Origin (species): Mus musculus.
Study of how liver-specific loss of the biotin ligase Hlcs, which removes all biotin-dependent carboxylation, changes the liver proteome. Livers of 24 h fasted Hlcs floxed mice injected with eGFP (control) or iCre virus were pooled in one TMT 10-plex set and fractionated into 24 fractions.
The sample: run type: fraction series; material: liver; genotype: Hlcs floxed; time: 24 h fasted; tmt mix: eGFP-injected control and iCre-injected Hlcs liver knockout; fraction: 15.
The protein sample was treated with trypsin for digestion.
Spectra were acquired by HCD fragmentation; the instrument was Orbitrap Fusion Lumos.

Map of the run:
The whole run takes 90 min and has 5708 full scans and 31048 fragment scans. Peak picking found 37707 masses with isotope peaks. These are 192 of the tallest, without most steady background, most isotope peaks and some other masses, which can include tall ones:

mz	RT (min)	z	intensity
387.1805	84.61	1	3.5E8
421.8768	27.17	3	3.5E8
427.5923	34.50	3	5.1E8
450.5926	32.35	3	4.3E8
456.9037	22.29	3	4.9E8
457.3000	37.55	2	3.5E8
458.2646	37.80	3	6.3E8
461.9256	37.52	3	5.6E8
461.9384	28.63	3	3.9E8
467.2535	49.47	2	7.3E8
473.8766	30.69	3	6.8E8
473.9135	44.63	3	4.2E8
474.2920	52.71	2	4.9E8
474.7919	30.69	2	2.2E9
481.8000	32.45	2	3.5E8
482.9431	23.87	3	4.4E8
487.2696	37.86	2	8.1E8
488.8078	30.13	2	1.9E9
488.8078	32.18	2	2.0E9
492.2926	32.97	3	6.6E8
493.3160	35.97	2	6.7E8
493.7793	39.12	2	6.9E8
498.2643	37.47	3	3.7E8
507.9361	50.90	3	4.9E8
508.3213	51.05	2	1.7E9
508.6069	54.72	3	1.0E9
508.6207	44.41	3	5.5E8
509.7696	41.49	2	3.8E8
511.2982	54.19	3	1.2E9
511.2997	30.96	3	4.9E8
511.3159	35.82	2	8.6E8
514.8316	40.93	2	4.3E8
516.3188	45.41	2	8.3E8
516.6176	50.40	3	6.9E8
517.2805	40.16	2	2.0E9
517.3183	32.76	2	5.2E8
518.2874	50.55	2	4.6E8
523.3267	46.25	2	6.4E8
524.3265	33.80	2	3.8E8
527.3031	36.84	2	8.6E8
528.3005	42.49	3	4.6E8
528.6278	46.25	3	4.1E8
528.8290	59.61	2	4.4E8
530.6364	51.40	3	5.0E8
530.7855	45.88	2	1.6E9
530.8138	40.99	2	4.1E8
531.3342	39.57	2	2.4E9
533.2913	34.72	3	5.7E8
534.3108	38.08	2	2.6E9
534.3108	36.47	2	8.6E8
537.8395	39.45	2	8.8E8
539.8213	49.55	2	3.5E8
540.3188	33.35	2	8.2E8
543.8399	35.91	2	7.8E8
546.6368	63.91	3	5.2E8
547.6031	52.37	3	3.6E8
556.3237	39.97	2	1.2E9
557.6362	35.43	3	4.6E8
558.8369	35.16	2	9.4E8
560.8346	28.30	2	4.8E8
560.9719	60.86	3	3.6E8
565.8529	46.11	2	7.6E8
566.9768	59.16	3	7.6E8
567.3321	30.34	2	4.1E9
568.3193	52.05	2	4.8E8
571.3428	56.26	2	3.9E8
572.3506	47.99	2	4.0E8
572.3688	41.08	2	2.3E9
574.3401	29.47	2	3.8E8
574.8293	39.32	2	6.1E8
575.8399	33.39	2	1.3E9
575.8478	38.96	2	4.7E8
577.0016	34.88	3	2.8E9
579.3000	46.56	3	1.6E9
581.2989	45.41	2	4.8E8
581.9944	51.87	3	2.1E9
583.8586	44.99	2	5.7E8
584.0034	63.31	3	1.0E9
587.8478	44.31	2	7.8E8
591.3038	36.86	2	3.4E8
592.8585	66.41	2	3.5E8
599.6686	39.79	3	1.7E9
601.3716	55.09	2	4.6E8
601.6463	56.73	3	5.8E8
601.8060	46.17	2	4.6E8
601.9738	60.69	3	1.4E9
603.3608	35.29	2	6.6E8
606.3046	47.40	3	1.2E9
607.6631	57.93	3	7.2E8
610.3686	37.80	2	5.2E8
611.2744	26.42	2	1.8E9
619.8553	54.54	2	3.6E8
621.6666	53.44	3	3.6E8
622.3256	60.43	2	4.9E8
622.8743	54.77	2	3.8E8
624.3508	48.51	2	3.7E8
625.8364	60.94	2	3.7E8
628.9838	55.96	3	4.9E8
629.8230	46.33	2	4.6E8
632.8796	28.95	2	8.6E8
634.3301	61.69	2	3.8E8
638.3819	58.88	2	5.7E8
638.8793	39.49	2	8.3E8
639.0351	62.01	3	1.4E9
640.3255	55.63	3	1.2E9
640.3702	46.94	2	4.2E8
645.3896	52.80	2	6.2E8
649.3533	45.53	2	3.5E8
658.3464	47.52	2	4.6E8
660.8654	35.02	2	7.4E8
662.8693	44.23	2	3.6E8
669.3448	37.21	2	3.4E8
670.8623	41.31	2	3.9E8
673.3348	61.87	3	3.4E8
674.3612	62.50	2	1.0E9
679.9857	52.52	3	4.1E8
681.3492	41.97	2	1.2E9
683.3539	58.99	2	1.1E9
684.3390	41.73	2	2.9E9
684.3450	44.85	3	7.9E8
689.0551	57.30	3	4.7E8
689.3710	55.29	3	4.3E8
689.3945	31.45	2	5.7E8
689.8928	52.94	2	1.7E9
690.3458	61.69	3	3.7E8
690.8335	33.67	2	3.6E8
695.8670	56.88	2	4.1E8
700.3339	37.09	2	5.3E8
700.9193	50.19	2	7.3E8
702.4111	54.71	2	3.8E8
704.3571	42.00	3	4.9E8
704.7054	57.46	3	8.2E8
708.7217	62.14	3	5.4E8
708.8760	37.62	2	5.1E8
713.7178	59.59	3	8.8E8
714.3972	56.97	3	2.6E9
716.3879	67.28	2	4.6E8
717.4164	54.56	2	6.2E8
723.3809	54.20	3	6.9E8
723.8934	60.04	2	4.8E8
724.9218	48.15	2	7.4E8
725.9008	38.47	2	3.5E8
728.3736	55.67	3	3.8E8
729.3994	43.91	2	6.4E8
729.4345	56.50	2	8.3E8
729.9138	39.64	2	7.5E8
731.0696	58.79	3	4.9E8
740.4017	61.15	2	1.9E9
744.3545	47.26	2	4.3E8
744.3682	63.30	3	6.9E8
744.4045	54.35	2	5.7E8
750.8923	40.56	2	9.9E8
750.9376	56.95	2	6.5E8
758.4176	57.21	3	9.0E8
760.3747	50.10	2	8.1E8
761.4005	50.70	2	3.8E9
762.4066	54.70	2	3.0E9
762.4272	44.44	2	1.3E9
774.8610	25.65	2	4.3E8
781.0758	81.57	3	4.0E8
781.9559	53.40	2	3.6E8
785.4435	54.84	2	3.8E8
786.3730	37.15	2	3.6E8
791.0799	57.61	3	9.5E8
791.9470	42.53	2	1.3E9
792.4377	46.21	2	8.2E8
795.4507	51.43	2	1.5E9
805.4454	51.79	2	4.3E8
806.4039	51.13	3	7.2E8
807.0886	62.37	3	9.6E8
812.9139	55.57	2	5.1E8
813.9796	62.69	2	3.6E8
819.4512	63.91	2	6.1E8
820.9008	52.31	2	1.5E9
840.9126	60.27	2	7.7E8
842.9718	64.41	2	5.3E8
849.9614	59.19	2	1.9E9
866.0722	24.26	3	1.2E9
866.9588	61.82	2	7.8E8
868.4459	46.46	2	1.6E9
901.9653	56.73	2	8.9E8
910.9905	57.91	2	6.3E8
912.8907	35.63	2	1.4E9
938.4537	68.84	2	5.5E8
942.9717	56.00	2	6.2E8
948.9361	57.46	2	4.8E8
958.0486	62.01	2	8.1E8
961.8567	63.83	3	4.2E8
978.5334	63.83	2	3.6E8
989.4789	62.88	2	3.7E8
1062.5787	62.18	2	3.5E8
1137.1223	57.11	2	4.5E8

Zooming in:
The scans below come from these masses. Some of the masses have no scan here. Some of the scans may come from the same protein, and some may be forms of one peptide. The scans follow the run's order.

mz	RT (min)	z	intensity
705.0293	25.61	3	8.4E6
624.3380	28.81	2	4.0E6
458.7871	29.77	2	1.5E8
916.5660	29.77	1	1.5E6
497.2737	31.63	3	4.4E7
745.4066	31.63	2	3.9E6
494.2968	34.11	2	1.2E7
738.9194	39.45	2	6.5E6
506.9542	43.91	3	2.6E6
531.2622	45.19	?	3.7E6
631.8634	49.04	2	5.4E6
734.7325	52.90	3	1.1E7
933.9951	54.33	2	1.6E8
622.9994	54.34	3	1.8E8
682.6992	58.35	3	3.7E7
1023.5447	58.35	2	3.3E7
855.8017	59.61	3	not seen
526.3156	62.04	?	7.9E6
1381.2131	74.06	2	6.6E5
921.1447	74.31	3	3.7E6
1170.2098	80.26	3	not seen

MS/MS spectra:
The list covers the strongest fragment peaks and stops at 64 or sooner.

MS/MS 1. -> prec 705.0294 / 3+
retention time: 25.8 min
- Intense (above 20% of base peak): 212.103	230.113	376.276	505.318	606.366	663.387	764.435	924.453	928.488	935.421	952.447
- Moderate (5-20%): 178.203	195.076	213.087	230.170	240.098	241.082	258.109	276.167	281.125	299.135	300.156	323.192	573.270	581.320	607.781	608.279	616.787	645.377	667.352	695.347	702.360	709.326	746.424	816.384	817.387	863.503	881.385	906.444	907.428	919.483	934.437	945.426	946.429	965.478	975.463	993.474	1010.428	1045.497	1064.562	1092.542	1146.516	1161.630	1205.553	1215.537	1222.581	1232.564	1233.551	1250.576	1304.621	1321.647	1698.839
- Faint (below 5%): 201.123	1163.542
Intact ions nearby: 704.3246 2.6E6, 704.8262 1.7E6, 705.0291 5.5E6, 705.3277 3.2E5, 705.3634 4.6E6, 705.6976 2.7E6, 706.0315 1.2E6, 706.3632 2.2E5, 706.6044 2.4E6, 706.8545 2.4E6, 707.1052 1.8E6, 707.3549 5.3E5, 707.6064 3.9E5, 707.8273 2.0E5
Peak labels: 376.28 -> y1+, 505.32 -> y2+, 606.37 -> y3+, 663.39 -> y4+, 764.44 -> y5+, 863.50 -> y6+, 1161.63 -> y10+, 581.32 -> y10++, 928.49 -> y16++, 258.11 -> b2+, 952.45 -> b8+, 1163.54 -> b11+, 1250.58 -> b12+, 645.38 -> y4-H2O+, 323.19 -> y4-H2O++, 746.42 -> y5-H2O+, 919.48 -> y16-H2O++, 240.10 -> b2-H2O+, 241.08 -> b2-NH3+, 608.28 -> b5-NH3+, 709.33 -> b6-NH3+, 934.44 -> b8-H2O+, 935.42 -> b8-NH3+, 1146.52 -> b11-NH3+, 573.27 -> b11-H2O++, 1232.56 -> b12-H2O+, 1233.55 -> b12-NH3+, 616.79 -> b12-H2O++, 230.11 -> a2+, 924.45 -> a8+, 1222.58 -> a12+, 201.12 -> internal VT, 212.10 -> internal PN, 299.14 -> internal PGGS, 695.35 -> internal PNRTPE, 230.17 -> cleaved tag
Rank 1: QEPNRTPEPGGSVTGTEK(tmt) (confidence 0.99)
Source protein: Protein FAM210B, mitochondrial (Fam210b, Q9D8B6)

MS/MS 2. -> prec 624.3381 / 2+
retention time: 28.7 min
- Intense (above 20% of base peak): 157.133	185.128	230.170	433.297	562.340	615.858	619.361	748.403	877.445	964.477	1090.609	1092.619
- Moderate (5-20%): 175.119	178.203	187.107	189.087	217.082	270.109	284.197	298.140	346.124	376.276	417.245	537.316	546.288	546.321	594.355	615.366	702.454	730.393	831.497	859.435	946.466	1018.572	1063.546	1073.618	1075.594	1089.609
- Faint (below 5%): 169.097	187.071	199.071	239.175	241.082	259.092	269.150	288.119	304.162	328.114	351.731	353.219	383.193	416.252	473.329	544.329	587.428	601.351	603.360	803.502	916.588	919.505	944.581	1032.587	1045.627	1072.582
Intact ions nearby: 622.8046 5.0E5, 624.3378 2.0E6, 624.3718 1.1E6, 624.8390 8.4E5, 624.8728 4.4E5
Peak labels: 376.28 -> y1+, 433.30 -> y2+, 562.34 -> y3+, 619.36 -> y4+, 748.40 -> y5+, 877.45 -> y6+, 964.48 -> y7+, 1063.55 -> y8+, 185.13 -> b2+, 284.20 -> b3+, 544.33 -> y3-H2O+, 601.35 -> y4-H2O+, 730.39 -> y5-H2O+, 859.44 -> y6-H2O+, 946.47 -> y7-H2O+, 353.22 -> b4-H2O+, 157.13 -> a2+, 169.10 -> internal VS-H2O, 187.07 -> internal EG, 187.11 -> internal VS, 189.09 -> internal SE-CO, 199.07 -> internal SE-H2O, 217.08 -> internal SE, 241.08 -> internal EE-H2O, 259.09 -> internal EE, 328.11 -> internal SEE-H2O, 346.12 -> internal SEE, 230.17 -> cleaved tag
Rank 1: ALVSEEGEGK(tmt) (confidence 0.99)
Source protein: Cullin-3 (Cul3, Q9JLV5)

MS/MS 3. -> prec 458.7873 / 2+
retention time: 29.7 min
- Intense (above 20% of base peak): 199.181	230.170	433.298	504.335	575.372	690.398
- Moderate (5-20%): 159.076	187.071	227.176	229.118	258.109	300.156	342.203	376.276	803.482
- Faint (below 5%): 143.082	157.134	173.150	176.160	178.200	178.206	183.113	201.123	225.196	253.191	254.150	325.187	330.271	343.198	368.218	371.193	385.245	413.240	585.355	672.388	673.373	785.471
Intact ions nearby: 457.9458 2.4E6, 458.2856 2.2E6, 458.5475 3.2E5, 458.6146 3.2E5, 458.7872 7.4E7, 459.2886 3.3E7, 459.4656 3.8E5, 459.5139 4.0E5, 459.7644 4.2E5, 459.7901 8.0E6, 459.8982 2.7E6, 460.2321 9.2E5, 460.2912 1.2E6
Peak labels: 376.28 -> y1+, 433.30 -> y2+, 504.34 -> y3+, 575.37 -> y4+, 690.40 -> y5+, 803.48 -> y6+, 227.18 -> b2+, 342.20 -> b3+, 413.24 -> b4+, 672.39 -> y5-H2O+, 673.37 -> y5-NH3+, 785.47 -> y6-H2O+, 199.18 -> a2+, 385.25 -> a4+, 143.08 -> internal AA, 159.08 -> internal DA-CO, 187.07 -> internal DA, 201.12 -> internal LD-CO, 229.12 -> internal LD, 258.11 -> internal DAA, 300.16 -> internal LDA, 371.19 -> internal LDAA, 230.17 -> cleaved tag
Rank 1: ILDAAGK(tmt) (confidence 0.99)
Source protein: Dihydropyrimidinase (Dpys, Q9EQF5)

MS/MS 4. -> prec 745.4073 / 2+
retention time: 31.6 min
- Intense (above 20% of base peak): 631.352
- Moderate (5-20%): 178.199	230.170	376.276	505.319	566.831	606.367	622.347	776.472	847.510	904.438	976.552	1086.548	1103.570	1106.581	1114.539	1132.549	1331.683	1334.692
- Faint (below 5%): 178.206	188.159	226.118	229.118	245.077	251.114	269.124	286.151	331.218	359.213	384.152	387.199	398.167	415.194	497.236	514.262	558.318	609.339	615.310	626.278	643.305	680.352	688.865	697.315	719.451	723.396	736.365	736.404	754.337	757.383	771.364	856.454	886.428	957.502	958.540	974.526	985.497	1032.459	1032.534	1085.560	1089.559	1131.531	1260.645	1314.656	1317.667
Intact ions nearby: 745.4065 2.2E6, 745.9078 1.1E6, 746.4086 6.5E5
Peak labels: 376.28 -> y1+, 505.32 -> y2+, 606.37 -> y3+, 719.45 -> y4+, 776.47 -> y5+, 847.51 -> y6+, 976.55 -> y7+, 566.83 -> y8++, 631.35 -> y9++, 688.87 -> y10++, 229.12 -> b2+, 514.26 -> b4+, 643.31 -> b5+, 771.36 -> b7+, 985.50 -> b9+, 1114.54 -> b10+, 958.54 -> y7-H2O+, 558.32 -> y8-NH3++, 622.35 -> y9-H2O++, 680.35 -> y10-NH3++, 497.24 -> b4-NH3+, 626.28 -> b5-NH3+, 697.32 -> b6-NH3+, 754.34 -> b7-NH3+, 615.31 -> a5+, 957.50 -> a9+, 1086.55 -> a10+, 736.40 -> prec-H2O++, 245.08 -> internal DE, 286.15 -> internal ER, 415.19 -> internal ERE, 230.17 -> cleaved tag
Rank 1: LDEREAGITEK(tmt) (confidence 0.99)
Source protein: Triosephosphate isomerase (Tpi1, P17751)

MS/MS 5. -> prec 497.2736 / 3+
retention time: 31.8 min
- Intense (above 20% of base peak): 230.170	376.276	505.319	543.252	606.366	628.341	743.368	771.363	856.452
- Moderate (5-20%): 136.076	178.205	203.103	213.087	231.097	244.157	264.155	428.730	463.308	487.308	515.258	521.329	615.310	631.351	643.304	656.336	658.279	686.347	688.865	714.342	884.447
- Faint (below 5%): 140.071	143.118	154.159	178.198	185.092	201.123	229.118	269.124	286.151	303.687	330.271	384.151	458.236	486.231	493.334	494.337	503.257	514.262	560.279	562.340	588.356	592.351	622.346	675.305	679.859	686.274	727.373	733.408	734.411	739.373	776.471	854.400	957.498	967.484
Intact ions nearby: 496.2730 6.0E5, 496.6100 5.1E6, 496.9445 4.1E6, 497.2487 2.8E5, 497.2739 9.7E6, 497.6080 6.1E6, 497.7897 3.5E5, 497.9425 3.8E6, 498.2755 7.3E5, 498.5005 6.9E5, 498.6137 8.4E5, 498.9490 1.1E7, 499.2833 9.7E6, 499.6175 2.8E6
Same neutral mass as scan 4, in a different charge state and at about the same time. Shared peaks include that scan's b5+, b7+, y1+, y2+, y3+, y5+, y9++ and y10++.
Peak labels: 376.28 -> y1+, 505.32 -> y2+, 606.37 -> y3+, 303.69 -> y3++, 776.47 -> y5+, 631.35 -> y9++, 688.87 -> y10++, 229.12 -> b2+, 514.26 -> b4+, 643.30 -> b5+, 714.34 -> b6+, 771.36 -> b7+, 884.45 -> b8+, 487.31 -> y2-H2O+, 244.16 -> y2-H2O++, 588.36 -> y3-H2O+, 622.35 -> y9-H2O++, 679.86 -> y10-H2O++, 967.48 -> b9-H2O+, 201.12 -> a2+, 615.31 -> a5+, 686.35 -> a6+, 743.37 -> a7+, 856.45 -> a8+, 203.10 -> internal TE-CO, 213.09 -> internal TE-H2O, 231.10 -> internal TE, 286.15 -> internal ER, 486.23 -> internal EREA, 230.17 -> cleaved tag
Rank 1: LDEREAGITEK(tmt) (confidence 0.99)
Source protein: Triosephosphate isomerase (Tpi1, P17751)

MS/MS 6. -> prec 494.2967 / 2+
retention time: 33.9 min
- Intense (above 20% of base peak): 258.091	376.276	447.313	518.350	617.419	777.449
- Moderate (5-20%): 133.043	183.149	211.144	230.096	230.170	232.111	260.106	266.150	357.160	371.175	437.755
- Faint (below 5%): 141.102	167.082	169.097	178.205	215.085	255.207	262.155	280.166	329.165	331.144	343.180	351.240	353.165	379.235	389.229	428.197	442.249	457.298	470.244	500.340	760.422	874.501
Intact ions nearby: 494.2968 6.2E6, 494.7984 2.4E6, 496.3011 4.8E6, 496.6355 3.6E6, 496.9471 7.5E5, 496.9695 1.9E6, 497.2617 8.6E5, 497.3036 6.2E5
Peak labels: 376.28 -> y1+, 447.31 -> y2+, 518.35 -> y3+, 617.42 -> y4+, 777.45 -> y5+, 389.23 -> y5++, 874.50 -> y6+, 437.76 -> y6++, 211.14 -> b2+, 371.18 -> b3+, 470.24 -> b4+, 500.34 -> y3-H2O+, 760.42 -> y5-NH3+, 353.17 -> b3-H2O+, 183.15 -> a2+, 343.18 -> a3+, 442.25 -> a4+, 230.10 -> internal PC(cam)-CO, 232.11 -> internal C(cam)V-CO, 258.09 -> internal PC(cam), 260.11 -> internal C(cam)V, 331.14 -> internal C(cam)VA, 357.16 -> internal PC(cam)V, 428.20 -> internal PC(cam)VA, 133.04 -> C(cam) immonium, 230.17 -> cleaved tag
Rank 1: LPC(cam)VAAK(tmt) (confidence 0.99)
Source protein: Citrate synthase, mitochondrial (Cs, Q9CZU6)

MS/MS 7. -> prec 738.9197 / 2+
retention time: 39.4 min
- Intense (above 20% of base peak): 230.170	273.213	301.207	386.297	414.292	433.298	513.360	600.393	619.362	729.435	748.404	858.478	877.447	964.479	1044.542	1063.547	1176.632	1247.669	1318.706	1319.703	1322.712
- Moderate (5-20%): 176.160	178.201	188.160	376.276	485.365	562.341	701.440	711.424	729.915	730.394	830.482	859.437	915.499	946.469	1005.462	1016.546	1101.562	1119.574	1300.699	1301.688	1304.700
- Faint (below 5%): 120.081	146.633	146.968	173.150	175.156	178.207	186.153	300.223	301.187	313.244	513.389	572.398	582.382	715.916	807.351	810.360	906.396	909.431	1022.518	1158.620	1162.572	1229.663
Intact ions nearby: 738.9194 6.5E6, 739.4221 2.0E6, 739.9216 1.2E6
Relative to scan 2, the neutral mass is about 229.16 Da heavier. The peaks in common include scan 2's y1+, y2+, y3+, y4+, y5+, y6+, y7+ and y8+. Moved by the same mass: scan 2's b2+ to 414.29, b3+ to 513.36.
Peak labels: 376.28 -> y1+, 433.30 -> y2+, 562.34 -> y3+, 619.36 -> y4+, 748.40 -> y5+, 877.45 -> y6+, 964.48 -> y7+, 1063.55 -> y8+, 1176.63 -> y9+, 301.21 -> b1+, 414.29 -> b2+, 513.36 -> b3+, 600.39 -> b4+, 729.44 -> b5+, 858.48 -> b6+, 915.50 -> b7+, 1044.54 -> b8+, 1101.56 -> b9+, 859.44 -> y6-H2O+, 946.47 -> y7-H2O+, 1158.62 -> y9-H2O+, 582.38 -> b4-H2O+, 711.42 -> b5-H2O+, 273.21 -> a1+, 386.30 -> a2+, 485.37 -> a3+, 572.40 -> a4+, 701.44 -> a5+, 830.48 -> a6+, 1016.55 -> a8+, 729.92 -> prec-H2O++, 230.17 -> cleaved tag
Rank 1: (tmt)-ALVSEEGEGK(tmt) (confidence 0.99)
Source protein: Cullin-3 (Cul3, Q9JLV5)

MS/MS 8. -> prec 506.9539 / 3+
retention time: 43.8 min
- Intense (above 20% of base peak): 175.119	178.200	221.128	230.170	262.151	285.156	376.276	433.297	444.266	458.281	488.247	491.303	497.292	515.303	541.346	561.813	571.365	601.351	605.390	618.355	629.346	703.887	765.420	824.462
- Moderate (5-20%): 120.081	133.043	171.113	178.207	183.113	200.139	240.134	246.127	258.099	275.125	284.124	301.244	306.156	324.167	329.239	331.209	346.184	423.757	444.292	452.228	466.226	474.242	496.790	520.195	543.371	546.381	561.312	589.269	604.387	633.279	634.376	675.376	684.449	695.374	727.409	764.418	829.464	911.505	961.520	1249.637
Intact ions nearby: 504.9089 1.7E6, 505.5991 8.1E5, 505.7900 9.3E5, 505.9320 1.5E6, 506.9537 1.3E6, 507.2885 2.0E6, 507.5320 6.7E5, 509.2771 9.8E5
Peak labels: 175.12 -> y1+, 262.15 -> y2+, 488.25 -> y4+, 496.79 -> y6++, 561.31 -> y7++, 171.11 -> b2+, 285.16 -> b3+, 120.08 -> F immonium, 230.17 -> cleaved tag
Rank 1: LGNIEFK(tmt)PESR (confidence 0.90)
Source protein: Unconventional myosin-Ib (Myo1b, P46735)

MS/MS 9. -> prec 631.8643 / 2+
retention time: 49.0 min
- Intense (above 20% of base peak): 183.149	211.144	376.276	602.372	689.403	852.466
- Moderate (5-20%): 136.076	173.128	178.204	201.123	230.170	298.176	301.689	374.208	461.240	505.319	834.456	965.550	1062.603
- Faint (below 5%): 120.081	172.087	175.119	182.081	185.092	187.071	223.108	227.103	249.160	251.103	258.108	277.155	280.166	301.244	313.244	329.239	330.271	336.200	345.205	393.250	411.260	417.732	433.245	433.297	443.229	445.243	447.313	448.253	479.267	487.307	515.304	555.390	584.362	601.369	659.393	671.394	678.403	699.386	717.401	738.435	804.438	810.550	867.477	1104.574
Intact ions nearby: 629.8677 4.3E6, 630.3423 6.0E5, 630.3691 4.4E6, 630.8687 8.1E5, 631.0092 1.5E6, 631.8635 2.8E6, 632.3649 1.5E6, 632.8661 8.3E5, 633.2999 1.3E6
Peak labels: 376.28 -> y1+, 505.32 -> y2+, 602.37 -> y3+, 689.40 -> y4+, 345.21 -> y4++, 852.47 -> y5+, 965.55 -> y6+, 1062.60 -> y7+, 201.12 -> b2+, 298.18 -> b3+, 411.26 -> b4+, 487.31 -> y2-H2O+, 584.36 -> y3-H2O+, 671.39 -> y4-H2O+, 336.20 -> y4-H2O++, 834.46 -> y5-H2O+, 417.73 -> y5-H2O++, 280.17 -> b3-H2O+, 393.25 -> b4-H2O+, 173.13 -> a2+, 183.15 -> internal LP-CO, 185.09 -> internal SP, 211.14 -> internal LP, 223.11 -> internal YS-CO, 227.10 -> internal PE, 249.16 -> internal IY-CO, 251.10 -> internal YS, 277.16 -> internal IY, 374.21 -> internal PIY, 461.24 -> internal PIYS, 136.08 -> Y immonium, 230.17 -> cleaved tag
Rank 1: SLPIYSPEK(tmt) (confidence 0.99)
Source protein: Unconventional myosin-Ib (Myo1b, P46735)

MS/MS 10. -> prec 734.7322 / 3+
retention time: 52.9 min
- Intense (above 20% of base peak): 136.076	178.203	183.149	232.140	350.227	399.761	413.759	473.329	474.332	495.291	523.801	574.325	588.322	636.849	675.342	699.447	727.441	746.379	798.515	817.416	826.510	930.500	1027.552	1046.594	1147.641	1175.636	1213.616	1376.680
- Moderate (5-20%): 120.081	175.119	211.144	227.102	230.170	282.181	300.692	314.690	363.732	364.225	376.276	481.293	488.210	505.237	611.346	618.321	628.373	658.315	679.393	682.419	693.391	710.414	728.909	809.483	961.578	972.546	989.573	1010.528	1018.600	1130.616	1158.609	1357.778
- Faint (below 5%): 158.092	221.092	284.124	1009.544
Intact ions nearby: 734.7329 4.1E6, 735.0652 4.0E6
Peak labels: 175.12 -> y1+, 232.14 -> y2+, 505.24 -> y5+, 618.32 -> y6+, 675.34 -> y7+, 746.38 -> y8+, 817.42 -> y9+, 930.50 -> y10+, 1027.55 -> y11+, 1213.62 -> y13+, 1376.68 -> y14+, 628.37 -> b4+, 314.69 -> b4++, 727.44 -> b5+, 364.23 -> b5++, 826.51 -> b6+, 413.76 -> b6++, 989.57 -> b7+, 495.29 -> b7++, 1046.59 -> b8+, 523.80 -> b8++, 1175.64 -> b9+, 588.32 -> b9++, 636.85 -> b10++, 693.39 -> b11++, 728.91 -> b12++, 158.09 -> y1-NH3+, 488.21 -> y5-NH3+, 658.32 -> y7-NH3+, 1009.54 -> y11-H2O+, 1010.53 -> y11-NH3+, 611.35 -> b4-NH3+, 710.41 -> b5-NH3+, 809.48 -> b6-NH3+, 972.55 -> b7-NH3+, 1158.61 -> b9-NH3+, 699.45 -> a5+, 798.52 -> a6+, 961.58 -> a7+, 1018.60 -> a8+, 1147.64 -> a9+, 183.15 -> internal PI-CO, 211.14 -> internal PI, 221.09 -> internal YG, 227.10 -> internal EP, 282.18 -> internal PIA, 284.12 -> internal GEP, 136.08 -> Y immonium, 230.17 -> cleaved tag
Rank 1: (tmt)-RAGNVVYGEPIAAGLGTDGR (confidence 0.99)
Source protein: Dihydropyrimidinase (Dpys, Q9EQF5)

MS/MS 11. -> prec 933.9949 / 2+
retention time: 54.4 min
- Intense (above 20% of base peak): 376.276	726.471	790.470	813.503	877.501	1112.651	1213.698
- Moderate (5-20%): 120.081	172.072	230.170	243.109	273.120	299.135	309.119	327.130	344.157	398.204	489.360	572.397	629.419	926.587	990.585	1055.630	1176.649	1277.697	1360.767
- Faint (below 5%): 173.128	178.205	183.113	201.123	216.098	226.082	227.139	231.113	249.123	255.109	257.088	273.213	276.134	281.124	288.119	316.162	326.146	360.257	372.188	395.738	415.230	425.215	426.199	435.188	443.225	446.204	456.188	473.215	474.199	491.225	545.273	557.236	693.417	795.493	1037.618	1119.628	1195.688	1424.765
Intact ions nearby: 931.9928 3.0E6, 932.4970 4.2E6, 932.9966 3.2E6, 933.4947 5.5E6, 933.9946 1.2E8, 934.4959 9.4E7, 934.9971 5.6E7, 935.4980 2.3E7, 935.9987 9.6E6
Peak labels: 376.28 -> y1+, 489.36 -> y2+, 693.42 -> y4+, 790.47 -> y5+, 877.50 -> y6+, 990.59 -> y7+, 1119.63 -> y8+, 1176.65 -> y9+, 1277.70 -> y10+, 1424.77 -> y11+, 201.12 -> b2+, 372.19 -> b4+, 443.23 -> b5+, 572.40 -> y3-CH4SO+, 629.42 -> y4-CH4SO+, 726.47 -> y5-CH4SO+, 813.50 -> y6-CH4SO+, 926.59 -> y7-CH4SO+, 1055.63 -> y8-CH4SO+, 1112.65 -> y9-CH4SO+, 1213.70 -> y10-CH4SO+, 1360.77 -> y11-CH4SO+, 183.11 -> b2-H2O+, 425.22 -> b5-H2O+, 426.20 -> b5-NH3+, 173.13 -> a2+, 415.23 -> a5+, 243.11 -> internal NGA, 255.11 -> internal TNG-H2O, 273.12 -> internal TNG, 276.13 -> internal GAF, 288.12 -> internal TGE, 344.16 -> internal TNGA, 435.19 -> internal FTGE, 120.08 -> F immonium, 230.17 -> cleaved tag
Rank 1: VTNGAFTGEISPGM(ox)IK(tmt) (confidence 0.95)
Source protein: Triosephosphate isomerase (Tpi1, P17751)

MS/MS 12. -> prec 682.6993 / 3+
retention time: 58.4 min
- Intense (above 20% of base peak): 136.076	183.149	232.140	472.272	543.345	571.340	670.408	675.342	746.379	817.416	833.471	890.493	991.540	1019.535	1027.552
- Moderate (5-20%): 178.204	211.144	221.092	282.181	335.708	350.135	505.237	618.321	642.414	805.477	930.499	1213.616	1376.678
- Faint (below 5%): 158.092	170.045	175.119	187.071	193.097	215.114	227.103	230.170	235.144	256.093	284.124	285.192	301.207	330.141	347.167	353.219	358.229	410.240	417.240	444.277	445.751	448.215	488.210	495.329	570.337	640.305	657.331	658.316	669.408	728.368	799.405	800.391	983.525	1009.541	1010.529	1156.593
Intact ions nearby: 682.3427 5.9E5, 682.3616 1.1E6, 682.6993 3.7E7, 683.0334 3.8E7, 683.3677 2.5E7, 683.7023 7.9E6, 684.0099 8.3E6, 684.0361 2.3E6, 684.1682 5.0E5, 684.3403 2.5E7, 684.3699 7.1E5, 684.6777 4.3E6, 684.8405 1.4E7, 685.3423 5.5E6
Compared with scan 10, this peptide measures about 156.10 Da lighter. The peaks in common include that scan's y6+, y7+, y8+, y9+, y10+, y11+, y13+ and y14+. Shifted by that mass: that scan's b4+ to 472.27 (b3+ here), b5+ to 571.34 (b4+ here), b6+ to 670.41 (b5+ here), b7+ to 833.47 (b6+ here), b8+ to 890.49 (b7+ here).
Peak labels: 175.12 -> y1+, 232.14 -> y2+, 347.17 -> y3+, 448.22 -> y4+, 505.24 -> y5+, 618.32 -> y6+, 675.34 -> y7+, 746.38 -> y8+, 817.42 -> y9+, 930.50 -> y10+, 1027.55 -> y11+, 1156.59 -> y12+, 1213.62 -> y13+, 1376.68 -> y14+, 301.21 -> b1+, 358.23 -> b2+, 472.27 -> b3+, 571.34 -> b4+, 670.41 -> b5+, 833.47 -> b6+, 890.49 -> b7+, 1019.54 -> b8+, 158.09 -> y1-NH3+, 215.11 -> y2-NH3+, 330.14 -> y3-NH3+, 488.21 -> y5-NH3+, 657.33 -> y7-H2O+, 658.32 -> y7-NH3+, 728.37 -> y8-H2O+, 799.41 -> y9-H2O+, 800.39 -> y9-NH3+, 1009.54 -> y11-H2O+, 1010.53 -> y11-NH3+, 444.28 -> a3+, 543.35 -> a4+, 642.41 -> a5+, 805.48 -> a6+, 991.54 -> a8+, 183.15 -> internal PI-CO, 187.07 -> internal GE, 193.10 -> internal YG-CO, 211.14 -> internal PI, 221.09 -> internal YG, 227.10 -> internal EP, 282.18 -> internal PIA, 284.12 -> internal GEP, 350.14 -> internal YGE, 353.22 -> internal PIAA, 410.24 -> internal PIAAG, 136.08 -> Y immonium, 230.17 -> cleaved tag
Rank 1: (tmt)-AGNVVYGEPIAAGLGTDGR (confidence 0.99)
Source protein: Dihydropyrimidinase (Dpys, Q9EQF5)

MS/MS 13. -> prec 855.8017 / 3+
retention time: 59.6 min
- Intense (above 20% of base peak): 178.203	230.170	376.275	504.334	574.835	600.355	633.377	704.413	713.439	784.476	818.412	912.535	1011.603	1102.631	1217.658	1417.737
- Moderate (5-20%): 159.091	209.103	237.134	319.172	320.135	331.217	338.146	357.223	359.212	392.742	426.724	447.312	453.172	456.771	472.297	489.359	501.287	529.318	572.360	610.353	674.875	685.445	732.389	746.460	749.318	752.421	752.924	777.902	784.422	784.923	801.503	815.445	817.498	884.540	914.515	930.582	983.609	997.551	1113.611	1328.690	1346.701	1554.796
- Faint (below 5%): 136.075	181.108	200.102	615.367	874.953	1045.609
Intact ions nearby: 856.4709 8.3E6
Peak labels: 376.28 -> y1+, 447.31 -> y2+, 504.33 -> y3+, 633.38 -> y4+, 704.41 -> y5+, 817.50 -> y6+, 930.58 -> y7+, 1045.61 -> y8+, 1102.63 -> y9+, 1217.66 -> y10+, 1346.70 -> y11+, 1417.74 -> y12+, 1554.80 -> y13+, 777.90 -> y13++, 359.21 -> b1+, 472.30 -> b2+, 529.32 -> b3+, 600.36 -> b4+, 713.44 -> b5+, 784.48 -> b6+, 912.54 -> b7+, 1011.60 -> b8+, 574.84 -> b9++, 610.35 -> b10++, 674.88 -> b11++, 732.39 -> b12++, 818.41 -> b14++, 874.95 -> b15++, 615.37 -> y4-H2O+, 1328.69 -> y11-H2O+, 331.22 -> a1+, 572.36 -> a4+, 685.45 -> a5+, 884.54 -> a7+, 983.61 -> a8+, 181.11 -> internal HA-CO, 200.10 -> internal AQ, 209.10 -> internal HA, 237.13 -> internal VH, 320.14 -> internal HAE-H2O, 338.15 -> internal HAE, 453.17 -> internal HAEN(deam), 230.17 -> cleaved tag
Rank 1: (tmt)-EIGAIAQVHAEN(deam)GDLIAEGAK(tmt) (confidence 0.99)
Source protein: Dihydropyrimidinase (Dpys, Q9EQF5)

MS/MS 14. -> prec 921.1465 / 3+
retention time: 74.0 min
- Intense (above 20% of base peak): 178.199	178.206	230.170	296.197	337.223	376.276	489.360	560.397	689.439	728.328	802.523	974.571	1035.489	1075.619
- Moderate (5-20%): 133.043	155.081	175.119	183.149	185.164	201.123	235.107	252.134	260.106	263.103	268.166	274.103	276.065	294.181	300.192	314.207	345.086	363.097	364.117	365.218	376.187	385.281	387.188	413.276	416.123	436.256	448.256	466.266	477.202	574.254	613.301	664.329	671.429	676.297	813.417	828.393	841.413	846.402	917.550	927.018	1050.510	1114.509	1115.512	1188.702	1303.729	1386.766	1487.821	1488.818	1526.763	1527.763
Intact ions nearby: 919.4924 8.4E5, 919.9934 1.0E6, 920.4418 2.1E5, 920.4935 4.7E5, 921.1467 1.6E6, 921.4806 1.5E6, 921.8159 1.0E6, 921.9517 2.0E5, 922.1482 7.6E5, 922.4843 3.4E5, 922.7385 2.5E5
Peak labels: 376.28 -> y1+, 489.36 -> y2+, 560.40 -> y3+, 689.44 -> y4+, 802.52 -> y5+, 917.55 -> y6+, 974.57 -> y7+, 1075.62 -> y8+, 1188.70 -> y9+, 1303.73 -> y10+, 201.12 -> b2+, 314.21 -> b3+, 413.28 -> b4+, 846.40 -> b8+, 671.43 -> y4-H2O+, 296.20 -> b3-H2O+, 828.39 -> b8-H2O+, 385.28 -> a4+, 155.08 -> internal GP, 260.11 -> internal VC(cam), 268.17 -> internal GPI, 274.10 -> internal DSA, 276.07 -> internal C(cam)D, 300.19 -> internal SLV, 345.09 -> internal C(cam)DS-H2O, 363.10 -> internal C(cam)DS, 387.19 -> internal DLTG, 613.30 -> internal P(ox)GPITM, 133.04 -> C(cam) immonium, 230.17 -> cleaved tag
Rank 1: LSLVC(cam)DSAP(ox)GPITMDLTGDLEALK(tmt) (confidence 0.75) or LSLVC(cam)DSAPGPITM(ox)DLTGDLEALK(tmt) (confidence 0.20) or LSLVC(cam)DSAPGP(ox)ITMDLTGDLEALK(tmt) (confidence 0.05)
These differ only in where the modification sits.
Source protein: Rho GDP-dissociation inhibitor 2 (Arhgdib, Q61599)

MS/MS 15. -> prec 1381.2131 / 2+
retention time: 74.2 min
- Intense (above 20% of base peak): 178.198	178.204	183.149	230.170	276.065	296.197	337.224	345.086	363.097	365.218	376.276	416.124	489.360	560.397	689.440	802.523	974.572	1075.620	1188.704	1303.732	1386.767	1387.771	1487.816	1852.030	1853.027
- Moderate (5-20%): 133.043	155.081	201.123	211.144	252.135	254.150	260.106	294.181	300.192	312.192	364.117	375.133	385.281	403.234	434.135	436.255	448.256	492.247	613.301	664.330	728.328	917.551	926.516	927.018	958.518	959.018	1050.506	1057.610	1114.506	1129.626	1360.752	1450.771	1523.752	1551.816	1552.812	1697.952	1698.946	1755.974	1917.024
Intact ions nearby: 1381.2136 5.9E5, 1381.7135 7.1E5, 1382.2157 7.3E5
Peak labels: 376.28 -> y1+, 489.36 -> y2+, 560.40 -> y3+, 689.44 -> y4+, 802.52 -> y5+, 917.55 -> y6+, 974.57 -> y7+, 1075.62 -> y8+, 1188.70 -> y9+, 1303.73 -> y10+, 1450.77 -> y11+, 1551.82 -> y12+, 958.52 -> y16++, 201.12 -> b2+, 1057.61 -> y8-H2O+, 1386.77 -> y11-CH4SO+, 1487.82 -> y12-CH4SO+, 1697.95 -> y14-CH4SO+, 1852.03 -> y16-CH4SO+, 926.52 -> y16-CH4SO++, 296.20 -> b3-H2O+, 155.08 -> internal PG, 183.15 -> internal PI-CO, 211.14 -> internal PI, 252.14 -> internal PGP, 260.11 -> internal VC(cam), 276.07 -> internal C(cam)D, 294.18 -> internal PIT-H2O, 300.19 -> internal SLV, 312.19 -> internal PIT, 345.09 -> internal C(cam)DS-H2O, 363.10 -> internal C(cam)DS, 364.12 -> internal TM(ox)D, 365.22 -> internal PGPI, 375.13 -> internal VC(cam)D, 434.14 -> internal C(cam)DSA, 613.30 -> internal PGPITM(ox), 133.04 -> C(cam) immonium, 230.17 -> cleaved tag, 927.02 -> y16-CH4SO++ 13C, 959.02 -> y16++ 13C, 1387.77 -> y11-CH4SO+ 13C, 1552.81 -> y12+ 13C, 1698.95 -> y14-CH4SO+ 13C
Rank 1: LSLVC(cam)DSAPGPITM(ox)DLTGDLEALK(tmt) (confidence 0.99)
Source protein: Rho GDP-dissociation inhibitor 2 (Arhgdib, Q61599)

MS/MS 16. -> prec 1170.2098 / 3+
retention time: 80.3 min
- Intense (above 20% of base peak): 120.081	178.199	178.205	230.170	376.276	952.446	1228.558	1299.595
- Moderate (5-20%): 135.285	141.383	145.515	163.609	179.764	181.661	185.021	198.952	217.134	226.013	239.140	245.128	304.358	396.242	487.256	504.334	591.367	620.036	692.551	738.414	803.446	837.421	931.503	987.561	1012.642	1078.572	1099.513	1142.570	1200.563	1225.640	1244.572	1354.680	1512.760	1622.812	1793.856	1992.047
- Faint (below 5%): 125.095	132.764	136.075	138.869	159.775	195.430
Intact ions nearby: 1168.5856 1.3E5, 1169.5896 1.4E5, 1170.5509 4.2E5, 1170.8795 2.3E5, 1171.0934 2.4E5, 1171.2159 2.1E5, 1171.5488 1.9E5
Peak labels: 376.28 -> y1+, 504.33 -> y2+, 591.37 -> y3+, 1142.57 -> y7+, 837.42 -> b5+, 952.45 -> b6+, 1099.51 -> b7+, 1228.56 -> b8+, 1299.60 -> b9+, 803.45 -> y5-CH4SO+, 931.50 -> y6-CH4SO+, 1078.57 -> y7-CH4SO+, 1225.64 -> y8-CH4SO+, 1354.68 -> y9-CH4SO+, 1512.76 -> y11-CH4SO+, 1200.56 -> a8+, 487.26 -> internal PFLE, 120.08 -> F immonium, 136.08 -> Y immonium, 230.17 -> cleaved tag
Rank 1: (tmt)-SVYEEDFEAPFLEM(ox)SAEFFQM(ox)ESQK(tmt) (confidence 0.90)
Source protein: Cullin-3 (Cul3, Q9JLV5)

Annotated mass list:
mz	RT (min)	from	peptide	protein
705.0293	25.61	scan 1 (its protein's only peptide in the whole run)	QEPNRTPEPGGSVTGTEK(tmt)	Fam210b (rests on one peptide)
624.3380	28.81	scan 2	ALVSEEGEGK(tmt)	Cul3
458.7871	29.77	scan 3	ILDAAGK(tmt)	Dpys
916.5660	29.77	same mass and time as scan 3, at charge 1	ILDAAGK(tmt)	Dpys
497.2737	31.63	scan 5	LDEREAGITEK(tmt)	Tpi1
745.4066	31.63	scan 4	LDEREAGITEK(tmt)	Tpi1
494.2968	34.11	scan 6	LPC(cam)VAAK(tmt)	Cs
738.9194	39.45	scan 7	(tmt)-ALVSEEGEGK(tmt)	Cul3
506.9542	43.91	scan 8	LGNIEFK(tmt)PESR	Myo1b
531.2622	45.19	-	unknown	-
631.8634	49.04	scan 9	SLPIYSPEK(tmt)	Myo1b
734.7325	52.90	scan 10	(tmt)-RAGNVVYGEPIAAGLGTDGR	Dpys
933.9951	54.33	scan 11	VTNGAFTGEISPGM(ox)IK(tmt)	Tpi1
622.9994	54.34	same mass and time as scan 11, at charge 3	VTNGAFTGEISPGM(ox)IK(tmt)	Tpi1
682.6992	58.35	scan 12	(tmt)-AGNVVYGEPIAAGLGTDGR	Dpys
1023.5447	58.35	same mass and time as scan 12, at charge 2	(tmt)-AGNVVYGEPIAAGLGTDGR	Dpys
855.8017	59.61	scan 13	(tmt)-EIGAIAQVHAEN(deam)GDLIAEGAK(tmt)	Dpys
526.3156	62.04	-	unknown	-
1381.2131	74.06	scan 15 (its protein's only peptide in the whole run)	LSLVC(cam)DSAPGPITM(ox)DLTGDLEALK(tmt)	Arhgdib (rests on one peptide)
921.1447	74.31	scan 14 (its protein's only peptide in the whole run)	LSLVC(cam)DSAP(ox)GPITMDLTGDLEALK(tmt) (site uncertain)	Arhgdib (rests on one peptide)
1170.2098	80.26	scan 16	(tmt)-SVYEEDFEAPFLEM(ox)SAEFFQM(ox)ESQK(tmt)	Cul3

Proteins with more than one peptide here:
- Scans 2, 7 and 16: 2 peptides of Cullin-3 (Cul3, Q9JLV5). These scans cover residues 199-223 and 327-336 of its 768 residues.
- Scans 3, 10, 12 and 13: 4 peptides of Dihydropyrimidinase (Dpys, Q9EQF5). These scans cover residues 51-57, 184-204 and 263-282 of its 519 residues.
- Scans 4, 5 and 11: 2 peptides of Triosephosphate isomerase (Tpi1, P17751). These scans cover residues 70-85 and 132-142 of its 249 residues.
- Scans 8 and 9: 2 peptides of Unconventional myosin-Ib (Myo1b, P46735). These scans cover residues 60-68 and 281-291 of its 1107 residues.